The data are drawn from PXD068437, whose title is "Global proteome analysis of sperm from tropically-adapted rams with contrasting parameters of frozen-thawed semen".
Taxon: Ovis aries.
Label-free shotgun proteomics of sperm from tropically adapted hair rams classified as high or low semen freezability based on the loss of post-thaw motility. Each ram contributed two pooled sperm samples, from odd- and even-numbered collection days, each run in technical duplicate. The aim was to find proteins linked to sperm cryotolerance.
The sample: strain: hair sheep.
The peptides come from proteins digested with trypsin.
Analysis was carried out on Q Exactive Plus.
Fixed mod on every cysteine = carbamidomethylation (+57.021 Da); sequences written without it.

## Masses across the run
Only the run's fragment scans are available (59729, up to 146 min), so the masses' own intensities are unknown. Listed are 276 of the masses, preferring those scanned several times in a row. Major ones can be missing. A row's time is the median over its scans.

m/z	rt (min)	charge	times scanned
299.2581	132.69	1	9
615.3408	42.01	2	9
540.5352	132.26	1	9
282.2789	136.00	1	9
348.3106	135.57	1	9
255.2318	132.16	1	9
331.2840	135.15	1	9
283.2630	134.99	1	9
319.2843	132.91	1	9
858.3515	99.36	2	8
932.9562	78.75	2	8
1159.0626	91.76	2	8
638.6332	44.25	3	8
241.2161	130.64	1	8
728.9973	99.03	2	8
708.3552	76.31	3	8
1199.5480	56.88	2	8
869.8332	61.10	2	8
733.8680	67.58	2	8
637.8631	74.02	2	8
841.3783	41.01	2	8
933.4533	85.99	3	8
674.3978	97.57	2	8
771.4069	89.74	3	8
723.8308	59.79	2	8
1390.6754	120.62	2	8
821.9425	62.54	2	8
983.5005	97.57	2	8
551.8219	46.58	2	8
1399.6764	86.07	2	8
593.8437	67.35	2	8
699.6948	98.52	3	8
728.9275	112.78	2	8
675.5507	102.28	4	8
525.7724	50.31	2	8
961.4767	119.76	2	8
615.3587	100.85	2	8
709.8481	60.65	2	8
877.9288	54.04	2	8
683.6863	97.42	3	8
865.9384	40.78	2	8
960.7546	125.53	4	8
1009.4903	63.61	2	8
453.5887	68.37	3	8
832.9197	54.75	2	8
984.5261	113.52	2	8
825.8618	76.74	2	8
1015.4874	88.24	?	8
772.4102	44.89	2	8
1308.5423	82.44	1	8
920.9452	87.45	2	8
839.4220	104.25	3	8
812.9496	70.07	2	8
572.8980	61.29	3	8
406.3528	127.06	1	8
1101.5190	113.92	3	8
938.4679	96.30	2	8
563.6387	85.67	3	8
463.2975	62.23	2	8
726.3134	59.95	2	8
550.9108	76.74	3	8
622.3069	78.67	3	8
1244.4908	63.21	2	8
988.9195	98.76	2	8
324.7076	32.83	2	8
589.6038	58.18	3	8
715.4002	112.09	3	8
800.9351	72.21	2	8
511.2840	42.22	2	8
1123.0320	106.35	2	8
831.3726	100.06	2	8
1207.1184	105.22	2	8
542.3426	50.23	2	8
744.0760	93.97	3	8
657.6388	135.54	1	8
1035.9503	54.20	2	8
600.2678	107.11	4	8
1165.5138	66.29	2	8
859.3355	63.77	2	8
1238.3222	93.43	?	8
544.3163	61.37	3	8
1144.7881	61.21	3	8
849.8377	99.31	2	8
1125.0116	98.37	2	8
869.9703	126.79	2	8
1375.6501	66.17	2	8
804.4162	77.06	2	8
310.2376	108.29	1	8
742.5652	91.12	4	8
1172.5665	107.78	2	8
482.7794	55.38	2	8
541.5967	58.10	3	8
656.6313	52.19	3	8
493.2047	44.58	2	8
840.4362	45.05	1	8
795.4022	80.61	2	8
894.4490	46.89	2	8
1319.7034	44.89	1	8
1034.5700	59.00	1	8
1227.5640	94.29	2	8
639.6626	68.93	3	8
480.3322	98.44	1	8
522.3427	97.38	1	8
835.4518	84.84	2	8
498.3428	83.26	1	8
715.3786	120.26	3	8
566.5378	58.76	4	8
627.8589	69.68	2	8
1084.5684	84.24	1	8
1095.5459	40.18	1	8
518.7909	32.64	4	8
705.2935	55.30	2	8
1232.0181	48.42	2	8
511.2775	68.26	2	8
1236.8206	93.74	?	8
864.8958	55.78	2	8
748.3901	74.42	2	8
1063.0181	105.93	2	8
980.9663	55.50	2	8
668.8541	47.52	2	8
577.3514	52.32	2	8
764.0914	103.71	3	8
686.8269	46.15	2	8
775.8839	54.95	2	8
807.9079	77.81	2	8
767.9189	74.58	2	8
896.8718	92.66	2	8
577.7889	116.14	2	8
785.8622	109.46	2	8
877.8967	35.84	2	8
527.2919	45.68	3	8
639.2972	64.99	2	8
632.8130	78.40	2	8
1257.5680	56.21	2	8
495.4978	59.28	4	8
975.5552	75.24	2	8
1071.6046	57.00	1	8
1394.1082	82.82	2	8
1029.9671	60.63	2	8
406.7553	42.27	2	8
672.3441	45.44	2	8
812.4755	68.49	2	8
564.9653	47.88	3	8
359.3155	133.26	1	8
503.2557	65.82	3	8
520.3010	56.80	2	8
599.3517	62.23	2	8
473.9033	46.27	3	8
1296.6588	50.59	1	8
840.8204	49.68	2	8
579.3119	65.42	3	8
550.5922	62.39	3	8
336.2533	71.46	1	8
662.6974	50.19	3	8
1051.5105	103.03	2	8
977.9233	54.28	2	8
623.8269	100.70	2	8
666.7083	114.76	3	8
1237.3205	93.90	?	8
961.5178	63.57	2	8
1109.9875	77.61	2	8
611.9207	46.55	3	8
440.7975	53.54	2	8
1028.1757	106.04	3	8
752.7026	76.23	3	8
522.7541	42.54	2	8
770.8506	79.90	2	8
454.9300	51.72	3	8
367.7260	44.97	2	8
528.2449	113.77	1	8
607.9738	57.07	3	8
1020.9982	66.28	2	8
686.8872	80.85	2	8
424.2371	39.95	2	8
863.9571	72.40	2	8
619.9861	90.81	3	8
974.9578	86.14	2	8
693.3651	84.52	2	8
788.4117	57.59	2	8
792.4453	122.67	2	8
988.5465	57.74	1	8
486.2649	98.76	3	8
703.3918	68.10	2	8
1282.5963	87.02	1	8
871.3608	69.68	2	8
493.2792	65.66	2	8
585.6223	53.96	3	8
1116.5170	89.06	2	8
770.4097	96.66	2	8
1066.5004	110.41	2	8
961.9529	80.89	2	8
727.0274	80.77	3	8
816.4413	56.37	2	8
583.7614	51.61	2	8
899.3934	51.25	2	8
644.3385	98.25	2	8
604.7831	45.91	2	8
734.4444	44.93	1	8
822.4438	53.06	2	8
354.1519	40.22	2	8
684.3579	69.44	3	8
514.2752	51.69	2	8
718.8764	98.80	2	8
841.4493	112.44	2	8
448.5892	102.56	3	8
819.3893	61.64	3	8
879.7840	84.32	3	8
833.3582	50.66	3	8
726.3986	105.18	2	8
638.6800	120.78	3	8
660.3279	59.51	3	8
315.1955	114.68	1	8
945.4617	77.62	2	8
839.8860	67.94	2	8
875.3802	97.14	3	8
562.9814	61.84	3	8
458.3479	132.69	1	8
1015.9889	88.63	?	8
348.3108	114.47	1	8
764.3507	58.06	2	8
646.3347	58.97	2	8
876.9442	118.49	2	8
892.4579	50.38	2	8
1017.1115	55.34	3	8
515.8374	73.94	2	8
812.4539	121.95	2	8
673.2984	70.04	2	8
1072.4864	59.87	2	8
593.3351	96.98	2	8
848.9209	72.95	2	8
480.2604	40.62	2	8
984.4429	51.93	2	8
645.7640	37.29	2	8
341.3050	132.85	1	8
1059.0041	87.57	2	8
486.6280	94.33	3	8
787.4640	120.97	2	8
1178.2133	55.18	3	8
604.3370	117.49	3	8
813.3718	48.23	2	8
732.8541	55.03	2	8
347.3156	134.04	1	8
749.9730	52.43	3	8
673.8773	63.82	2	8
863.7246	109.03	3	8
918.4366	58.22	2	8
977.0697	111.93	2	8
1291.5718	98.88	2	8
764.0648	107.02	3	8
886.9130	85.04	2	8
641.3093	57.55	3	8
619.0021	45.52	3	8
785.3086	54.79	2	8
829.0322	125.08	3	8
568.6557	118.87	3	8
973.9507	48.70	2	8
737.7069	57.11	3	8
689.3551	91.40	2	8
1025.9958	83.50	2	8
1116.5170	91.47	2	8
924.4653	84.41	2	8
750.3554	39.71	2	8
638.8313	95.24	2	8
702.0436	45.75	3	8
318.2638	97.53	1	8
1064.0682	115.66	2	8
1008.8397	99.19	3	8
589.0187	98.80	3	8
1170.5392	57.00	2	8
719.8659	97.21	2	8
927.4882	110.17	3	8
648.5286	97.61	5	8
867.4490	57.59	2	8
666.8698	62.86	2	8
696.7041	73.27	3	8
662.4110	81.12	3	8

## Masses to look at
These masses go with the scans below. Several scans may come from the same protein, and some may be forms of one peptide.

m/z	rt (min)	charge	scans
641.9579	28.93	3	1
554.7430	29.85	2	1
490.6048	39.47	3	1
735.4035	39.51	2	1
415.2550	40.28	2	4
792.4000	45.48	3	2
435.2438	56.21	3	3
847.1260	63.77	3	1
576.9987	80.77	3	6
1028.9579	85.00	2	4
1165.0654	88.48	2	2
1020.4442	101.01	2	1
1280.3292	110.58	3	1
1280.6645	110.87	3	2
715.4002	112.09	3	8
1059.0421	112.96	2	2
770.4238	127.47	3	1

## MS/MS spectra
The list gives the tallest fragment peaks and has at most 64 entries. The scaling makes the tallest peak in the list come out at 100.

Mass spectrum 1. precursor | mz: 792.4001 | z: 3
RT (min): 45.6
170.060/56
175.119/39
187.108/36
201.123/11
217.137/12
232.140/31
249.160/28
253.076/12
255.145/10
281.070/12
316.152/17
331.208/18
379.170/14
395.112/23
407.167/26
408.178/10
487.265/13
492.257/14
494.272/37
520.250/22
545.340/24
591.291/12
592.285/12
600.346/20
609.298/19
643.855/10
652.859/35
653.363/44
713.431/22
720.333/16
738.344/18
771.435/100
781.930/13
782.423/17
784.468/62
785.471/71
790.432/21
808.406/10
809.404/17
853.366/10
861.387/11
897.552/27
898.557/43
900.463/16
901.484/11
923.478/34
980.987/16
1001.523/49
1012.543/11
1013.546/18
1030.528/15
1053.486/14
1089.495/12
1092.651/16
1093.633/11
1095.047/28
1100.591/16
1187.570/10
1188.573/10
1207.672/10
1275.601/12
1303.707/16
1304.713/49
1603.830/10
Possible peptides: {"SVEVDSRPNYQVTEPEGLISR": "confident, 99%"}
Source protein: Uncharacterized protein (A0AC11E1I7)
Fragment matches:
ion	m/z
y1	175.119
b2	187.108
b3	316.152
y9-H2O^2+	492.257
y5	545.340
y7	771.435
y16^2+	923.478
y17^2+	980.987
y9	1001.523
y18^2+	1030.528
y19^2+	1095.047
y10	1100.591
b11	1275.601

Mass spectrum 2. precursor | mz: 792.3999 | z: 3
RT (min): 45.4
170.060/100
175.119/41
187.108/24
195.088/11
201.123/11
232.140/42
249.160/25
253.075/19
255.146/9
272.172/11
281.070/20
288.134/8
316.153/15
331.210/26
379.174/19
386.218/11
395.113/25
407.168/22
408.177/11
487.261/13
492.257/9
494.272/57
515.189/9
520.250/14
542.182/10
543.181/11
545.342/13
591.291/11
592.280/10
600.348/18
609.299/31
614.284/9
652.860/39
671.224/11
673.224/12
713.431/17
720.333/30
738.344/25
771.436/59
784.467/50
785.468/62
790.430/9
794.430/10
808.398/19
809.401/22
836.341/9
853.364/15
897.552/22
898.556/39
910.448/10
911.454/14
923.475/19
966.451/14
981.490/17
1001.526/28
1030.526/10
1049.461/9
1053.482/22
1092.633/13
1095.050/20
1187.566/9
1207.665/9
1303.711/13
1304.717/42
Same precursor as scan 1 and at about the same time. The peaks in common include that scan's b3, y1, y5, y7, y9, y16^2+, y18^2+ and y19^2+.
Possible peptides: {"SVEVDSRPNYQVTEPEGLISR": "probable, 90%"}
Source protein: Uncharacterized protein (A0AC11E1I7)
Fragment matches:
ion	m/z
y1	175.119
b2	187.108
b3	316.153
y7^2+	386.218
y9-H2O^2+	492.257
y5	545.342
y7	771.436
y16^2+	923.475
b9-H2O	966.451
y9	1001.526
y18^2+	1030.526
y19^2+	1095.050

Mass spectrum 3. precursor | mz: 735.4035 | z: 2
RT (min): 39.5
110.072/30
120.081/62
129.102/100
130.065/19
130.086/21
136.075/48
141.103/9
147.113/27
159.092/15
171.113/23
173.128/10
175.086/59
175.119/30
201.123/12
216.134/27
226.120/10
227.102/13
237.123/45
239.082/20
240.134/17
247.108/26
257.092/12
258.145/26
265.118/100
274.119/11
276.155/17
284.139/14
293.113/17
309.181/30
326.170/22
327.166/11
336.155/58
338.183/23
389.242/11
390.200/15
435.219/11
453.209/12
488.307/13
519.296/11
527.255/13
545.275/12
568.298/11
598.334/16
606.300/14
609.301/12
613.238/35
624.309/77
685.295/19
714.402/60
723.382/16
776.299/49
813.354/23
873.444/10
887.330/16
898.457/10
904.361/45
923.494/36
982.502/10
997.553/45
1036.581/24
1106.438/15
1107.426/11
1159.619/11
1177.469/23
Possible peptides: {"LGSSKPWPEVLEK": "confident, 99%"}
Source protein: Uncharacterized protein (LOC105613829, A0AC11CB06)
Fragment matches:
ion	m/z
y1-H2O	129.102
y1-NH3	130.086
y1	147.113
imm(W)	159.092
b2	171.113
b3-H2O	240.134
b3	258.145
y2	276.155
b4-H2O	327.166
y3	389.242
y4	488.307
y6	714.402
b9	982.502

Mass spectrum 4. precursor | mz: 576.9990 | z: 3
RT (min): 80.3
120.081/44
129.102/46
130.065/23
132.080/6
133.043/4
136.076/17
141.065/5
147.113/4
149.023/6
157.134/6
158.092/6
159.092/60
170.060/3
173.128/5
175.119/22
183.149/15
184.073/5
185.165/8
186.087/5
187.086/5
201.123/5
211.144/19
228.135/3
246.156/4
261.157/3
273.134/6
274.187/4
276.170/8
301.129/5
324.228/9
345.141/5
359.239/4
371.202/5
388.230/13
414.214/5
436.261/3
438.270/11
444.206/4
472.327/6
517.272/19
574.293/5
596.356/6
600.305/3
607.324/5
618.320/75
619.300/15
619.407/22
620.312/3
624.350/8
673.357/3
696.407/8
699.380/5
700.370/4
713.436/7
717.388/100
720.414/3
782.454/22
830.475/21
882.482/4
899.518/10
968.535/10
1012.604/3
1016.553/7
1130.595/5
Possible peptides: {"FKPLLNWLVTENVR": "confident, 99%"}
Source protein: Uncharacterized protein (LOC105613829, A0AC11CB06)
Fragment matches:
ion	m/z
imm(F)	120.081
y1-NH3	158.092
imm(W)	159.092
int. VT-CO	173.128
y1	175.119
int. PL-CO	183.149
int. VT	201.123
int. PL	211.144
int. LN	228.135
int. NW-CO	273.134
y2	274.187
b2	276.170
int. NW	301.129
int. PLL	324.228
int. TEN	345.141
y3-NH3	371.202
y3	388.230
int. LNW	414.214
int. PLLN	438.270
int. VTEN	444.206
y4	517.272
y5-H2O	600.305
y5	618.320
int. PLLNW	624.350
b6-NH3	696.407
y6-H2O	699.380
y6-NH3	700.370
b6	713.436
y6	717.388
y13-H2O^2+	782.454
y7	830.475
b7-NH3	882.482
b7	899.518
b8	1012.604
y8	1016.553
y9	1130.595

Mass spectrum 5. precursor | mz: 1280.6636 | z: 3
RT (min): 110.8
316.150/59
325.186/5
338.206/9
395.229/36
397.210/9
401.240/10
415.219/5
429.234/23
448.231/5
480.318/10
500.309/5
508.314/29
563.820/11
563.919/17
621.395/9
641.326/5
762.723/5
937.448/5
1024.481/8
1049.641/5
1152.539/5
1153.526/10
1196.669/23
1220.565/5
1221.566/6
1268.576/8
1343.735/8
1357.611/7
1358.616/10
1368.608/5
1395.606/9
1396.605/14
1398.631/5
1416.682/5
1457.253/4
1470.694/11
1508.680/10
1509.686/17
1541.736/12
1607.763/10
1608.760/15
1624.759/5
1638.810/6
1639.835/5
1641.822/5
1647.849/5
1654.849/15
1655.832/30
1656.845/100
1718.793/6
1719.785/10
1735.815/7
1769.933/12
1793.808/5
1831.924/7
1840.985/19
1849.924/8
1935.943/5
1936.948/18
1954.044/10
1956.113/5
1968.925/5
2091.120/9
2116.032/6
Possible peptides: {"SIDLVPSSQLQGMEYVHLALPSEFPGIQTVELSPR with an M+2 precursor": "probable, 90%"}
Source protein: Uncharacterized protein (A0AC11E1I7)
Fragment matches:
ion	m/z
b3	316.150
a4	401.240
b4	429.234
int. PSSQLQ	641.326
y11	1196.669
y12	1343.735
y15-NH3	1639.835
y30^2+	1655.832
y15	1656.845
y16	1769.933
y17	1840.985
y18	1954.044
y19	2091.120

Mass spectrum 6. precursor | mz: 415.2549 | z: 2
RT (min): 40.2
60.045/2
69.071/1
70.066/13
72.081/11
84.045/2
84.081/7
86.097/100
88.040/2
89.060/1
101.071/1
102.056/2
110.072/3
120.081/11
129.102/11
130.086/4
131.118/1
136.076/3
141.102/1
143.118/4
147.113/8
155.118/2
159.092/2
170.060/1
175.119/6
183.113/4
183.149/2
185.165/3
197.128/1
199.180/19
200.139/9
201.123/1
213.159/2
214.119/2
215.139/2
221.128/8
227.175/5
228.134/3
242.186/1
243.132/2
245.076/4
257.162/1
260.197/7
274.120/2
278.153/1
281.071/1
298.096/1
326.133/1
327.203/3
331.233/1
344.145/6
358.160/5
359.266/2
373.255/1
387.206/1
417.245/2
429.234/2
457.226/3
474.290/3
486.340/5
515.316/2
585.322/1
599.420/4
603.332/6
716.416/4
Possible peptides: {"LLEDVLK": "confident, 99%"}
Source protein: Uncharacterized protein (LOC105613829, A0AC11CB06)
Fragment matches:
ion	m/z
imm(V)	72.081
imm(E-H2O)	84.045
imm(K-NH3)	84.081
imm(L/I)	86.097
imm(D)	88.040
imm(E)	102.056
y1-H2O	129.102
y1-NH3	130.086
y1	147.113
int. VL-CO	185.165
a2	199.180
int. VL	213.159
int. LE-CO	215.139
b2	227.175
y2-H2O	242.186
int. LE	243.132
int. ED	245.076
y2	260.197
int. EDV-H2O	326.133
int. EDV	344.145
int. LED	358.160
y3	359.266
int. LEDV	457.226
y4	474.290
y5-H2O	585.322
y5	603.332
y6	716.416

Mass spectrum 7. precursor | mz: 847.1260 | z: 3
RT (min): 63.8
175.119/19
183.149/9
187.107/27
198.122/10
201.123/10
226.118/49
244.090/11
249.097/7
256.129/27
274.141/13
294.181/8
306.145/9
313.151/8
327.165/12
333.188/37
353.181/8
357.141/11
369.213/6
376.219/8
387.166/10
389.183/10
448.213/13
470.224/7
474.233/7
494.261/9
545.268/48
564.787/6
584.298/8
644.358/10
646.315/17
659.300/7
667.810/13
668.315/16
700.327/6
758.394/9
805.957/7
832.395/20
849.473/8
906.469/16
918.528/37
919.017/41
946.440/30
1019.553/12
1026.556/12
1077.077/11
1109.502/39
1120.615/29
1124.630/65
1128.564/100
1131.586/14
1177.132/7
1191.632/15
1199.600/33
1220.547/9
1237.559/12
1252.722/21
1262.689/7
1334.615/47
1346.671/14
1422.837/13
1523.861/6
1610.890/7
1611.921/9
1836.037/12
Possible peptides: {"SVSLTSEPQSTGIKPEELTLGPLR": "probable, 90%"}
Source protein: Uncharacterized protein (A0AC11E1I7)
Fragment matches:
ion	m/z
y1	175.119
b2	187.107
b3-H2O	256.129
b3	274.141
int. PQS	313.151
b4-H2O	369.213
y15^2+	805.957
y17^2+	918.528
y19^2+	1026.556
y20^2+	1077.077
y10	1124.630
y22^2+	1177.132
y11	1252.722
y13	1422.837
y14	1523.861
y15	1610.890
y17	1836.037

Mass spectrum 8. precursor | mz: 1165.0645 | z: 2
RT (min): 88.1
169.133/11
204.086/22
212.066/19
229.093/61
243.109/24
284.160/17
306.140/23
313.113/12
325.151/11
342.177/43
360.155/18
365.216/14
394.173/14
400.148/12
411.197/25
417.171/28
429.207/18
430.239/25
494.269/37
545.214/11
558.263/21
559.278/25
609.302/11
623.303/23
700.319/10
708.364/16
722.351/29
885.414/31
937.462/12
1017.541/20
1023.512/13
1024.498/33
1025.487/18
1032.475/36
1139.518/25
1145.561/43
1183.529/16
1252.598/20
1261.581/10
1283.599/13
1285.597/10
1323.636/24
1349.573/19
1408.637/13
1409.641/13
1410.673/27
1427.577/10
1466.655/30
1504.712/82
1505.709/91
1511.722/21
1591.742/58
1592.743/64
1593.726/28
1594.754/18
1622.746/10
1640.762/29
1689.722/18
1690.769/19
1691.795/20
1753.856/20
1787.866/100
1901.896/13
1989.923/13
Possible peptides: {"NNLSFIETSALDSTNVEEAFK": "confident, 99%"}
Source protein: small monomeric GTPase (JEQ12_016394, A0A6P3EDP1)
Fragment matches:
ion	m/z
b2-NH3	212.066
b2	229.093
b3-NH3	325.151
b3	342.177
y3	365.216
b4-H2O	411.197
b4	429.207
b5-H2O	558.263
y5	623.303
y8	937.462
y9	1024.498
y10	1139.518
y11	1252.598
y12	1323.636
y13	1410.673
y14	1511.722
y15-H2O	1622.746
y15	1640.762
y16	1753.856

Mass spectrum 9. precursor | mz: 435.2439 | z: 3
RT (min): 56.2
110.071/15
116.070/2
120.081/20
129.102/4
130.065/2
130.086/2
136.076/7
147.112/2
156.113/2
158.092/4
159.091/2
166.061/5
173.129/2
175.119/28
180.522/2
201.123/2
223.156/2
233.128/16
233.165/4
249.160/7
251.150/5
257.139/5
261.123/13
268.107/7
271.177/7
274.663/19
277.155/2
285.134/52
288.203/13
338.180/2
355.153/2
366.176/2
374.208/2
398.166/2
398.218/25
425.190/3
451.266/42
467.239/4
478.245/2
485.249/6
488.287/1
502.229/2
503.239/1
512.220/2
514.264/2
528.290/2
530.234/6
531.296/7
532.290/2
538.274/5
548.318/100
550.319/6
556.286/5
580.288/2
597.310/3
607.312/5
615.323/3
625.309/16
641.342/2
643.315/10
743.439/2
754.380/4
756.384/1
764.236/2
Possible peptides: {"FHISASLPYIR": "confident, 99%"}
Source protein: Uncharacterized protein (LOC105613829, A0AC11CB06)
Fragment matches:
ion	m/z
imm(H)	110.071
imm(F)	120.081
imm(Y)	136.076
y1-NH3	158.092
int. IS-CO	173.129
y1	175.119
int. IS	201.123
int. HI-CO	223.156
int. PY-CO	233.128
int. YI-CO	249.160
int. HI	251.150
a2	257.139
int. PY	261.123
y2-NH3	271.177
y4^2+	274.663
int. YI	277.155
b2	285.134
y2	288.203
int. HIS	338.180
int. LPY	374.208
b3	398.218
y3	451.266
b4-H2O	467.239
b4	485.249
a5	528.290
y4-NH3	531.296
b5-H2O	538.274
y4	548.318
b5	556.286
a6	615.323
b6-H2O	625.309
b6	643.315

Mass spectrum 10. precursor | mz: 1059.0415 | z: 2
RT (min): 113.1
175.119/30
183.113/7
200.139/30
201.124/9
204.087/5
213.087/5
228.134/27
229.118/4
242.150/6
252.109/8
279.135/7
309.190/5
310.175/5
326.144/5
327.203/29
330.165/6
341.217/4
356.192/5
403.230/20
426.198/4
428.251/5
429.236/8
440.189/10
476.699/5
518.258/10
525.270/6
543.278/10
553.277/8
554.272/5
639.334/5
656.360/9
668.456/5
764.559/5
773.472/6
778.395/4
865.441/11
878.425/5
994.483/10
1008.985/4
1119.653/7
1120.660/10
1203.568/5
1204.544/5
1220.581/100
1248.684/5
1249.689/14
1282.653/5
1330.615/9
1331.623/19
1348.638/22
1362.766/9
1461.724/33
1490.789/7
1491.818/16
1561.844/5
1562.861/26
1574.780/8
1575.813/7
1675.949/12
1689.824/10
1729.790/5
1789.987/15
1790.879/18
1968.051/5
Possible peptides: {"NLVTDILQPEESFIDLDR": "confident, 99%"}
Source protein: Uncharacterized protein (A0AC11E1I7)
Fragment matches:
ion	m/z
y1	175.119
int. VT-H2O	183.113
a2	200.139
int. VT	201.124
b2	228.134
int. DI	229.118
int. LQ	242.150
b3-H2O	309.190
b3-NH3	310.175
b3	327.203
int. TDI	330.165
y3	403.230
b4	428.251
int. LVTD	429.236
y4	518.258
b5-H2O	525.270
b5	543.278
b6-NH3	639.334
b6	656.360
y7	865.441
y8	994.483
y10	1220.581
y11-NH3	1331.623
y11	1348.638
y12	1461.724
y14	1689.824
y15	1790.879

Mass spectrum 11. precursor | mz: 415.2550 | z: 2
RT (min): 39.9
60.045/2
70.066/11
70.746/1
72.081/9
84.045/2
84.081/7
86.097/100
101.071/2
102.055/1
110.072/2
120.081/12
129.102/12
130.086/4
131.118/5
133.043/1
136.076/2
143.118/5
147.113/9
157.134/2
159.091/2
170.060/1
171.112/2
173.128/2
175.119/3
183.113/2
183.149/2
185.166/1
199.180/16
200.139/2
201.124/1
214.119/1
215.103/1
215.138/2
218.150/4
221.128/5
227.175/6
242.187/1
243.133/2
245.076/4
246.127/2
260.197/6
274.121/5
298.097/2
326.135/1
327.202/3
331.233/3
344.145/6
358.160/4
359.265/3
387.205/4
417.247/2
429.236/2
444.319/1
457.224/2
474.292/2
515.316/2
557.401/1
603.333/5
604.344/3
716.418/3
The same precursor as scan 6 and at about the same time. The peaks in common include that scan's b2, y1, y2, y3, y4, y5 and y6.
Possible peptides: {"LLEDVLK": "confident, 99%"}
Source protein: Uncharacterized protein (LOC105613829, A0AC11CB06)
Fragment matches:
ion	m/z
imm(V)	72.081
imm(E-H2O)	84.045
imm(K-NH3)	84.081
imm(L/I)	86.097
imm(E)	102.055
y1-H2O	129.102
y1-NH3	130.086
y1	147.113
a2	199.180
int. DV	215.103
int. LE-CO	215.138
b2	227.175
y2-H2O	242.187
int. LE	243.133
int. ED	245.076
y2	260.197
int. EDV-H2O	326.135
int. EDV	344.145
int. LED	358.160
y3	359.265
y4	474.292
y5	603.333
y6	716.418

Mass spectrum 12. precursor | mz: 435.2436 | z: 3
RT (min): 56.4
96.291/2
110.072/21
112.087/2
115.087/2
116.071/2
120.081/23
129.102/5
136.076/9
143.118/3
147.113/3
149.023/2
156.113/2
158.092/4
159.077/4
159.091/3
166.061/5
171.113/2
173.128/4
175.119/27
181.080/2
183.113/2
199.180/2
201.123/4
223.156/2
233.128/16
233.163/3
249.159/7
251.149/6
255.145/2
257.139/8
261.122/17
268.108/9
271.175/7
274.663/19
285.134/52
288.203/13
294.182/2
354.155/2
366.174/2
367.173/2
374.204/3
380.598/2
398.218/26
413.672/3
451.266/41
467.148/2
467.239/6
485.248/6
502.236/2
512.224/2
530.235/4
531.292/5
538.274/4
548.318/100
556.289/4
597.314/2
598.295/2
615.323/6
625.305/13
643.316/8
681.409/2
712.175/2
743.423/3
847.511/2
Same precursor as scan 9 and at about the same time. The peaks in common include that scan's b4, b5, b6, y1, y2, y3, y4 and y4^2+.
Possible peptides: {"FHISASLPYIR": "confident, 99%"}
Source protein: Uncharacterized protein (LOC105613829, A0AC11CB06)
Fragment matches:
ion	m/z
imm(H)	110.072
imm(R-NH3)	112.087
imm(F)	120.081
imm(Y)	136.076
y1-NH3	158.092
int. SA	159.077
int. IS-CO	173.128
y1	175.119
int. IS-H2O	183.113
int. IS	201.123
int. HI-CO	223.156
int. PY-CO	233.128
int. HI	251.149
a2	257.139
int. PY	261.122
y2-NH3	271.175
y4^2+	274.663
b2	285.134
y2	288.203
b3	398.218
y3	451.266
b4-H2O	467.239
b4	485.248
y4-NH3	531.292
b5-H2O	538.274
y4	548.318
b5	556.289
a6	615.323
b6-H2O	625.305
b6	643.316

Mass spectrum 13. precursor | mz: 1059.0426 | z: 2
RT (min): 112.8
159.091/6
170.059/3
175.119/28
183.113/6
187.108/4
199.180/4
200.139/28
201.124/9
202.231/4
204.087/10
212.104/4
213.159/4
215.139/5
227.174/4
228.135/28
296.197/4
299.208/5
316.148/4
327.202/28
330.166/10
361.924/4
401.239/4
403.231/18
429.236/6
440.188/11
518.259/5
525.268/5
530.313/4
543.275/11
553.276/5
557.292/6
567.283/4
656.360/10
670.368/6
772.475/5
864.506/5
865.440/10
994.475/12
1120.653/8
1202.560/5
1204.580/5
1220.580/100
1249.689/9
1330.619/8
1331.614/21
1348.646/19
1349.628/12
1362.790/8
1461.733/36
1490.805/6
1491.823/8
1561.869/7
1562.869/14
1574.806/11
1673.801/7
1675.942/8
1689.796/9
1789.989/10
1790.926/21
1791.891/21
Same precursor as scan 10 and at about the same time. The peaks in common include that scan's y1, y3, y4, y7, y8, y10, y11 and y12.
Possible peptides: {"NLVTDILQPEESFIDLDR": "confident, 99%"}
Source protein: Uncharacterized protein (A0AC11E1I7)
Fragment matches:
ion	m/z
y1	175.119
int. VT-H2O	183.113
int. IL-CO	199.180
a2	200.139
int. VT	201.124
int. LV	213.159
int. IL	227.174
b2	228.135
a3	299.208
int. VTD	316.148
b3	327.202
int. TDI	330.166
y3	403.231
int. LVTD	429.236
y4	518.259
b5-H2O	525.268
b5	543.275
b6	656.360
y7	865.440
y8	994.475
y10-H2O	1202.560
y10	1220.580
y11-H2O	1330.619
y11-NH3	1331.614
y11	1348.646
y12	1461.733
y13	1574.806

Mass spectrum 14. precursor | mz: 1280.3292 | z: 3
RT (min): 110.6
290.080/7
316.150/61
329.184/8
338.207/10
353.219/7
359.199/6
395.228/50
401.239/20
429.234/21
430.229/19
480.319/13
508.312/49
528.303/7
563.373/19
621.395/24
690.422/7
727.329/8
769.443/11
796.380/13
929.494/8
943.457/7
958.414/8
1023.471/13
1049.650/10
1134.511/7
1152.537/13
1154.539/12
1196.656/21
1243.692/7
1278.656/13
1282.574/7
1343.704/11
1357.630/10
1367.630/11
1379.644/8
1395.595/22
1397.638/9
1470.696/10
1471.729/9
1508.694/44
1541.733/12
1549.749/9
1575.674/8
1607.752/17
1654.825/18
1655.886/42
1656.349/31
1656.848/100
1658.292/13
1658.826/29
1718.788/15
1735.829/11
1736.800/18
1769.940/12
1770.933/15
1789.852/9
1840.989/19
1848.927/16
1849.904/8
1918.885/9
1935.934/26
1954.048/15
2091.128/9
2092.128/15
Possible peptides: {"SIDLVPSSQLQGMEYVHLALPSEFPGIQTVELSPR with an M+1 precursor": "possible, 55%", "SIDLVPSSQ[Deamidated]LQGMEYVHLALPSEFPGIQTVELSPR": "unlikely, 15%", "SIDLVPSSQLQ[Deamidated]GMEYVHLALPSEFPGIQTVELSPR": "unlikely, 15%"}
Source protein: Uncharacterized protein (A0AC11E1I7)
Fragment matches under the best match:
ion	m/z
b3	316.150
int. SQL	329.184
y3	359.199
a4	401.239
b4	429.234
b5	528.303
y8	929.494
y11	1196.656
y15	1656.848
y16	1769.940
y16 isotope	1770.933
y17	1840.989
y18	1954.048
y19	2091.128
y19 isotope	2092.128

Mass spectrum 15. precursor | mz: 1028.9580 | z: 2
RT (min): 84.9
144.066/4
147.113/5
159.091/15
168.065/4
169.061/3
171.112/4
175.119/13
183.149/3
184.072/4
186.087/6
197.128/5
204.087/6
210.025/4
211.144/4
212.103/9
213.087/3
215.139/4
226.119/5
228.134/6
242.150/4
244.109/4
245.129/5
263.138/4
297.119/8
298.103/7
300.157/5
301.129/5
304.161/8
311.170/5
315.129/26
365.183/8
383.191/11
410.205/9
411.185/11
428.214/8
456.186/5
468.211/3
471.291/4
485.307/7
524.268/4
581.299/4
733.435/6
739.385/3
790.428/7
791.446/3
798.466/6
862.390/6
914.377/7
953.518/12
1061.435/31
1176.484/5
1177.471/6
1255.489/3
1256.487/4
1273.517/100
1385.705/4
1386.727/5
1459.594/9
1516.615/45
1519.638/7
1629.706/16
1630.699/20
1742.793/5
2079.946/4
Possible peptides: {"QGEILGWPDFSCSFEER": "confident, 99%"}
Source protein: Uncharacterized protein (LOC105613829, A0AC11CB06)
Fragment matches:
ion	m/z
imm(W)	159.091
b2-NH3	169.061
int. LG	171.112
y1	175.119
b2	186.087
int. PD	213.087
int. GW	244.109
b3-H2O	297.119
b3-NH3	298.103
int. GEI	300.157
y2	304.161
b3	315.129
b4-H2O	410.205
b4-NH3	411.185
b4	428.214
int. GWPD	456.186
b5-NH3	524.268
b6-NH3	581.299
y7	914.377
y8	1061.435
y10-NH3	1256.487
y10	1273.517
y11	1459.594
y12	1516.615
y13	1629.706
y13 isotope	1630.699
y14	1742.793

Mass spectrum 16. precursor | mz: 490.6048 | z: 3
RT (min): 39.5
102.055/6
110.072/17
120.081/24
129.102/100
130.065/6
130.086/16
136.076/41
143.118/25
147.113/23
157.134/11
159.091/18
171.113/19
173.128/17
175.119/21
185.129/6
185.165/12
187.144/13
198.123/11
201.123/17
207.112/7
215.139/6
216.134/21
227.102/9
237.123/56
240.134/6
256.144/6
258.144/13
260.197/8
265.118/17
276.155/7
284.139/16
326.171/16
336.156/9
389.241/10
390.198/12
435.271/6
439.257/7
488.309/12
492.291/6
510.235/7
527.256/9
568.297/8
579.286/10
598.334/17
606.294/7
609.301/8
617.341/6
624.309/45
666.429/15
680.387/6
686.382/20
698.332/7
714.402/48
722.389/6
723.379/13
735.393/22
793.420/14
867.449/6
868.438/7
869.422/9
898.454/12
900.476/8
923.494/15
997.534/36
The same neutral mass as scan 3, at another charge and at about the same time. Recurring here: that scan's b2, b3, y1, y2, y3, y4 and y6.
Possible peptides: {"LGSSKPWPEVLEK": "confident, 99%"}
Source protein: Uncharacterized protein (LOC105613829, A0AC11CB06)
Fragment matches:
ion	m/z
imm(E)	102.055
y1-H2O	129.102
y1-NH3	130.086
a2	143.118
y1	147.113
imm(W)	159.091
b2	171.113
b3-H2O	240.134
b3	258.144
y2	276.155
int. PEV	326.171
y3	389.241
int. PEVL	439.257
y4	488.309
int. PWPE	510.235
int. PEVLE	568.297
int. PWPEV	609.301
y6	714.402
int. PWPEVL	722.389
y7	900.476
y8	997.534

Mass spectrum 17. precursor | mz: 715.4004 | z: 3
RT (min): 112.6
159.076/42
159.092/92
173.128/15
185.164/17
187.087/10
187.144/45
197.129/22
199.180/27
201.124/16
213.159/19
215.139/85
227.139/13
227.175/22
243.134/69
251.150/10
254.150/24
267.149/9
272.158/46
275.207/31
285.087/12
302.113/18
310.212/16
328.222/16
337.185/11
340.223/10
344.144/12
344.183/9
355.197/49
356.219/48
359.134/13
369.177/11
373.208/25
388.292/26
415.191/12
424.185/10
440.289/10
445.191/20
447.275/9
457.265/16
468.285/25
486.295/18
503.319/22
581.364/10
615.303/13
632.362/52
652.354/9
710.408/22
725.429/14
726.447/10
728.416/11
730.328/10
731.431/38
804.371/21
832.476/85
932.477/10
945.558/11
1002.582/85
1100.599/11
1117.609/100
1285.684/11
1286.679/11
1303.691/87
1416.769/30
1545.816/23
Possible peptides: no peptide assigned

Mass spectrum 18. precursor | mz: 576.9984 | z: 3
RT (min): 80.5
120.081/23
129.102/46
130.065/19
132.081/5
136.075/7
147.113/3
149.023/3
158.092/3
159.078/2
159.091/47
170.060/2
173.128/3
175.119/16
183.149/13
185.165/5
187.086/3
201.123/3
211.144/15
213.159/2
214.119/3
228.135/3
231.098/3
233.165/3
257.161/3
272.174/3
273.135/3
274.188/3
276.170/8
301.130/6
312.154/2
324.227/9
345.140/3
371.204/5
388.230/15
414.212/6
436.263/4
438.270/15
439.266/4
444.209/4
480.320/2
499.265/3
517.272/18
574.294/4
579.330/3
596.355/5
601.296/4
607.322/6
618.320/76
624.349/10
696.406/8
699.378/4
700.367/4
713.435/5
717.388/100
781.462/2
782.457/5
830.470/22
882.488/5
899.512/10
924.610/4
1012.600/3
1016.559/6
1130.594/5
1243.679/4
Same precursor as scan 4 and at about the same time. The peaks in common include that scan's y2, y3, y4, y5, y6, y7, y8 and y9.
Possible peptides: {"FKPLLNWLVTENVR": "confident, 98%"}
Source protein: Uncharacterized protein (LOC105613829, A0AC11CB06)
Fragment matches:
ion	m/z
imm(F)	120.081
y1-NH3	158.092
imm(W)	159.091
int. VT-CO	173.128
y1	175.119
int. PL-CO	183.149
int. LV-CO	185.165
int. VT	201.123
int. PL	211.144
int. LV	213.159
int. NV	214.119
int. LN	228.135
int. TE	231.098
y2-NH3	257.161
int. NW-CO	273.135
y2	274.188
b2	276.170
int. NW	301.130
int. PLL	324.227
int. TEN	345.140
y3-NH3	371.204
y3	388.230
int. LNW	414.212
int. PLLN	438.270
int. VTEN	444.209
y4-H2O	499.265
y4	517.272
y5-NH3	601.296
y5	618.320
int. PLLNW	624.349
b6-NH3	696.406
y6-H2O	699.378
y6-NH3	700.367
b6	713.435
y6	717.388
y13-H2O^2+	782.457
y7	830.470
b7-NH3	882.488
b7	899.512
b8	1012.600
y8	1016.559
y9	1130.594
y10	1243.679

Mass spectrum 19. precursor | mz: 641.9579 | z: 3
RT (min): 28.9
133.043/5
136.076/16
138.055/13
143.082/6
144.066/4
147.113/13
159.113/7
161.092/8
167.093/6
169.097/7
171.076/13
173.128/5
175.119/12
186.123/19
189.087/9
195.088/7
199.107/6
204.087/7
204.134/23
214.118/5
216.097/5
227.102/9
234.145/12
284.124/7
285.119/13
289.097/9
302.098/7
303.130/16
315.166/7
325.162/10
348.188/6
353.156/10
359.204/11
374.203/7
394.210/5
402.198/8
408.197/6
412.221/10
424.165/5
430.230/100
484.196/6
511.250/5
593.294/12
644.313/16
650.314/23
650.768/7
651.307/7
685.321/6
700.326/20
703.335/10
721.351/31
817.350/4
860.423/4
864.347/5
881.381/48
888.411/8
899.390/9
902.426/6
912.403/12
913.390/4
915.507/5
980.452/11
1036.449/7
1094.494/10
Possible peptides: {"ASGHMGPLHHCDIYNSK": "confident, 99%"}
Source protein: Uncharacterized protein (LOC105613829, A0AC11CB06)
Fragment matches:
ion	m/z
imm(C(cam))	133.043
imm(Y)	136.076
y1	147.113
b3	216.097
y2	234.145
a4	325.162
y3	348.188
b4	353.156
b5	484.196
y4	511.250
b12^2+	650.768
y6-H2O	721.351
a9	860.423
y7-H2O	881.381
b9	888.411
y7	899.390
y8	1036.449
Further peaks fit a co-eluting peptide: STNVCAGYPEGK, charge 2, m/z 641.79; its peaks: b2 189.087, y2 204.134, b3 303.130, b4 402.198, y4 430.230, y5 593.294, y6 650.314, y9 980.452, y10 1094.494

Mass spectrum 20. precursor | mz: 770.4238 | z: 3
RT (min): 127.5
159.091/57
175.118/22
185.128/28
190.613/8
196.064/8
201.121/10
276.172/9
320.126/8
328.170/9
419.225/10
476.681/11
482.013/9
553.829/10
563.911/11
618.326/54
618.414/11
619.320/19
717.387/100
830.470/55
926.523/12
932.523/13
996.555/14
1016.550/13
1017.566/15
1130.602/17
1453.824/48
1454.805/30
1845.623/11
Possible peptides: {"ALMTYFKPLLNWLVTENVR with an M+1 precursor": "probable, 90%"}
Source protein: Uncharacterized protein (LOC105613829, A0AC11CB06)
Fragment matches:
ion	m/z
imm(W)	159.091
y1	175.118
b2	185.128
int. VT	201.121
int. FK	276.172
b7-H2O^2+	419.225
y5	618.326
y6	717.387
y7	830.470
y8	1016.550
y9	1130.602
y12	1453.824

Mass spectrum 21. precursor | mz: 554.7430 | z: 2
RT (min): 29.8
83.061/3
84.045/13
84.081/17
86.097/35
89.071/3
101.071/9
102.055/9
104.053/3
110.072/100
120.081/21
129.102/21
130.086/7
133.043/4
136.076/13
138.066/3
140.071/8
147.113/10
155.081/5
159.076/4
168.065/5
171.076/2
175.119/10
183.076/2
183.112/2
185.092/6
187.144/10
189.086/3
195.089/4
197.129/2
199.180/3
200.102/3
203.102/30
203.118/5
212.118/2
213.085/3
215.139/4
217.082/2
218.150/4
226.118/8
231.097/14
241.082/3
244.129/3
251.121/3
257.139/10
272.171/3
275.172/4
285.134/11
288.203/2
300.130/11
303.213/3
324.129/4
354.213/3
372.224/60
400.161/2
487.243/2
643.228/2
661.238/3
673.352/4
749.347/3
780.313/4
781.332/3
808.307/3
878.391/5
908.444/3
Possible peptides: {"TEEDFDPGAK": "confident, 99%"}
Source protein: Uncharacterized protein (LOC105613829, A0AC11CB06)
Fragment matches:
ion	m/z
imm(E-H2O)	84.045
imm(K-NH3)	84.081
imm(E)	102.055
imm(F)	120.081
y1-H2O	129.102
y1-NH3	130.086
y1	147.113
a2	203.102
b2-H2O	213.085
y2	218.150
int. PGA	226.118
b2	231.097
y5^2+	244.129
y3	275.172
y4-H2O	354.213
y4	372.224
y7	749.347
y8	878.391

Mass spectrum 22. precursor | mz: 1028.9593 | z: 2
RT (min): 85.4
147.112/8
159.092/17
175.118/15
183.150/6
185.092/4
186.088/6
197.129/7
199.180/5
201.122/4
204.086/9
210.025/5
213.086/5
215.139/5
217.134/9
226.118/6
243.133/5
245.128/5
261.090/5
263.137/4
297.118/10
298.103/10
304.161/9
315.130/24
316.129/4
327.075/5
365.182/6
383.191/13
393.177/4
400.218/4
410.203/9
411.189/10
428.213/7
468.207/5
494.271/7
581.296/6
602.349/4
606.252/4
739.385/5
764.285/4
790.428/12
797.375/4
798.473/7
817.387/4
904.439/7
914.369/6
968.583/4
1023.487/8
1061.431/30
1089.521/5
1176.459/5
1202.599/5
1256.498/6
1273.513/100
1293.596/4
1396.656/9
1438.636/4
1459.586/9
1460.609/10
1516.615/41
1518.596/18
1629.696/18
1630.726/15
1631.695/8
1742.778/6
The same precursor as scan 15. Shared peaks include that scan's y2, y7, y8, y10, y11, y12, y13 and y14.
Possible peptides: {"QGEILGWPDFSCSFEER": "confident, 99%"}
Source protein: Uncharacterized protein (LOC105613829, A0AC11CB06)
Fragment matches:
ion	m/z
imm(W)	159.092
y1	175.118
int. PD-CO	185.092
b2	186.088
int. PD	213.086
int. EI-CO	215.139
int. EI	243.133
b3-H2O	297.118
b3-NH3	298.103
y2	304.161
b3	315.130
a4	400.218
b4-H2O	410.203
b4-NH3	411.189
b4	428.213
b6-NH3	581.296
y7	914.369
y8	1061.431
y9	1176.459
y10-NH3	1256.498
y10	1273.513
y11	1459.586
b13-NH3	1460.609
y12	1516.615
y13	1629.696
y14	1742.778

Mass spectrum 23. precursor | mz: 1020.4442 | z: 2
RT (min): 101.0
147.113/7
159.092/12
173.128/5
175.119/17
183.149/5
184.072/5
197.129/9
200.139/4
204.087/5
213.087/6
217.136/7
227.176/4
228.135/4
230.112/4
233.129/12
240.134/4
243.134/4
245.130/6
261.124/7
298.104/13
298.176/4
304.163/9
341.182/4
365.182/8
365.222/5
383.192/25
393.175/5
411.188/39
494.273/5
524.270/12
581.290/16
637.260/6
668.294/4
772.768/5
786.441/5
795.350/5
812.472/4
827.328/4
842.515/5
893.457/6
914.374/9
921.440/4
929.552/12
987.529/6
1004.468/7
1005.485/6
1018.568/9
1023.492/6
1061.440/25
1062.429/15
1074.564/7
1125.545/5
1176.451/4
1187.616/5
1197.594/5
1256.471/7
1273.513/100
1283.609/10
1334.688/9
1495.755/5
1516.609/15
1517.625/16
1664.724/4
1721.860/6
Compared with scan 15, the neutral mass is about 17.03 Da lighter. Shared peaks include that scan's y1, y2, y7, y8, y10 and y12. Moved by the same mass: scan 15's b3 to 298.104, b4 to 411.188.
Possible peptides: {"[Gln->pyro-Glu]-QGEILGWPDFSCSFEER": "confident, 99%"}
Source protein: Uncharacterized protein (LOC105613829, A0AC11CB06)
Fragment matches:
ion	m/z
imm(W)	159.092
y1	175.119
int. PD	213.087
int. IL	227.176
int. EI	243.134
b3	298.104
y2	304.163
a4	383.192
b4-H2O	393.175
b4	411.188
b5	524.270
b6	581.290
y10^2+	637.260
y6	827.328
y7	914.374
y8	1061.440
y9	1176.451
y10-NH3	1256.471
y10	1273.513
y12	1516.609
y12 isotope	1517.625

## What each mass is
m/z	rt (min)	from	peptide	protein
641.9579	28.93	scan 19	ASGHMGPLHHCDIYNSK	Uncharacterized protein (A0AC11CB06)
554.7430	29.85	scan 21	TEEDFDPGAK	Uncharacterized protein (A0AC11CB06)
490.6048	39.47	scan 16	LGSSKPWPEVLEK	Uncharacterized protein (A0AC11CB06)
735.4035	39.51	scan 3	LGSSKPWPEVLEK	Uncharacterized protein (A0AC11CB06)
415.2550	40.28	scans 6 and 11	LLEDVLK	Uncharacterized protein (A0AC11CB06)
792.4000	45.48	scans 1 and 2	SVEVDSRPNYQVTEPEGLISR	Uncharacterized protein (A0AC11E1I7)
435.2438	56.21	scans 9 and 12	FHISASLPYIR	Uncharacterized protein (A0AC11CB06)
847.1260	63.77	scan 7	SVSLTSEPQSTGIKPEELTLGPLR	Uncharacterized protein (A0AC11E1I7)
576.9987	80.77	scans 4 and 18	FKPLLNWLVTENVR	Uncharacterized protein (A0AC11CB06)
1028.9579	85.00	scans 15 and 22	QGEILGWPDFSCSFEER	Uncharacterized protein (A0AC11CB06)
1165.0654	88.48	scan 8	NNLSFIETSALDSTNVEEAFK	small monomeric GTPase (A0A6P3EDP1)
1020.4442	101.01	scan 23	[Gln->pyro-Glu]-QGEILGWPDFSCSFEER	Uncharacterized protein (A0AC11CB06)
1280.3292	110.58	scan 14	SIDLVPSSQLQGMEYVHLALPSEFPGIQTVELSPR with an M+1 precursor (uncertain)	Uncharacterized protein (A0AC11E1I7)
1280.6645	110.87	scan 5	SIDLVPSSQLQGMEYVHLALPSEFPGIQTVELSPR with an M+2 precursor	Uncharacterized protein (A0AC11E1I7)
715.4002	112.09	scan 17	no label	-
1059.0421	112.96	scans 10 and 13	NLVTDILQPEESFIDLDR	Uncharacterized protein (A0AC11E1I7)
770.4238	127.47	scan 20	ALMTYFKPLLNWLVTENVR with an M+1 precursor	Uncharacterized protein (A0AC11CB06)

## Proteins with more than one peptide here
- Scans 1, 2, 5, 7, 10, 13 and 14: 4 peptides of Uncharacterized protein (A0AC11E1I7). These scans cover residues 1052-1086, 1156-1176, 1317-1340 and 5070-5087 of its 6104 residues.
- Scans 3, 4, 6, 9, 11, 12, 15, 16, 18, 19, 20, 21, 22 and 23: 8 peptides of Uncharacterized protein (LOC105613829, A0AC11CB06). These scans cover residues 513-533, 551-567, 572-591 and 602-637 of its 776 residues.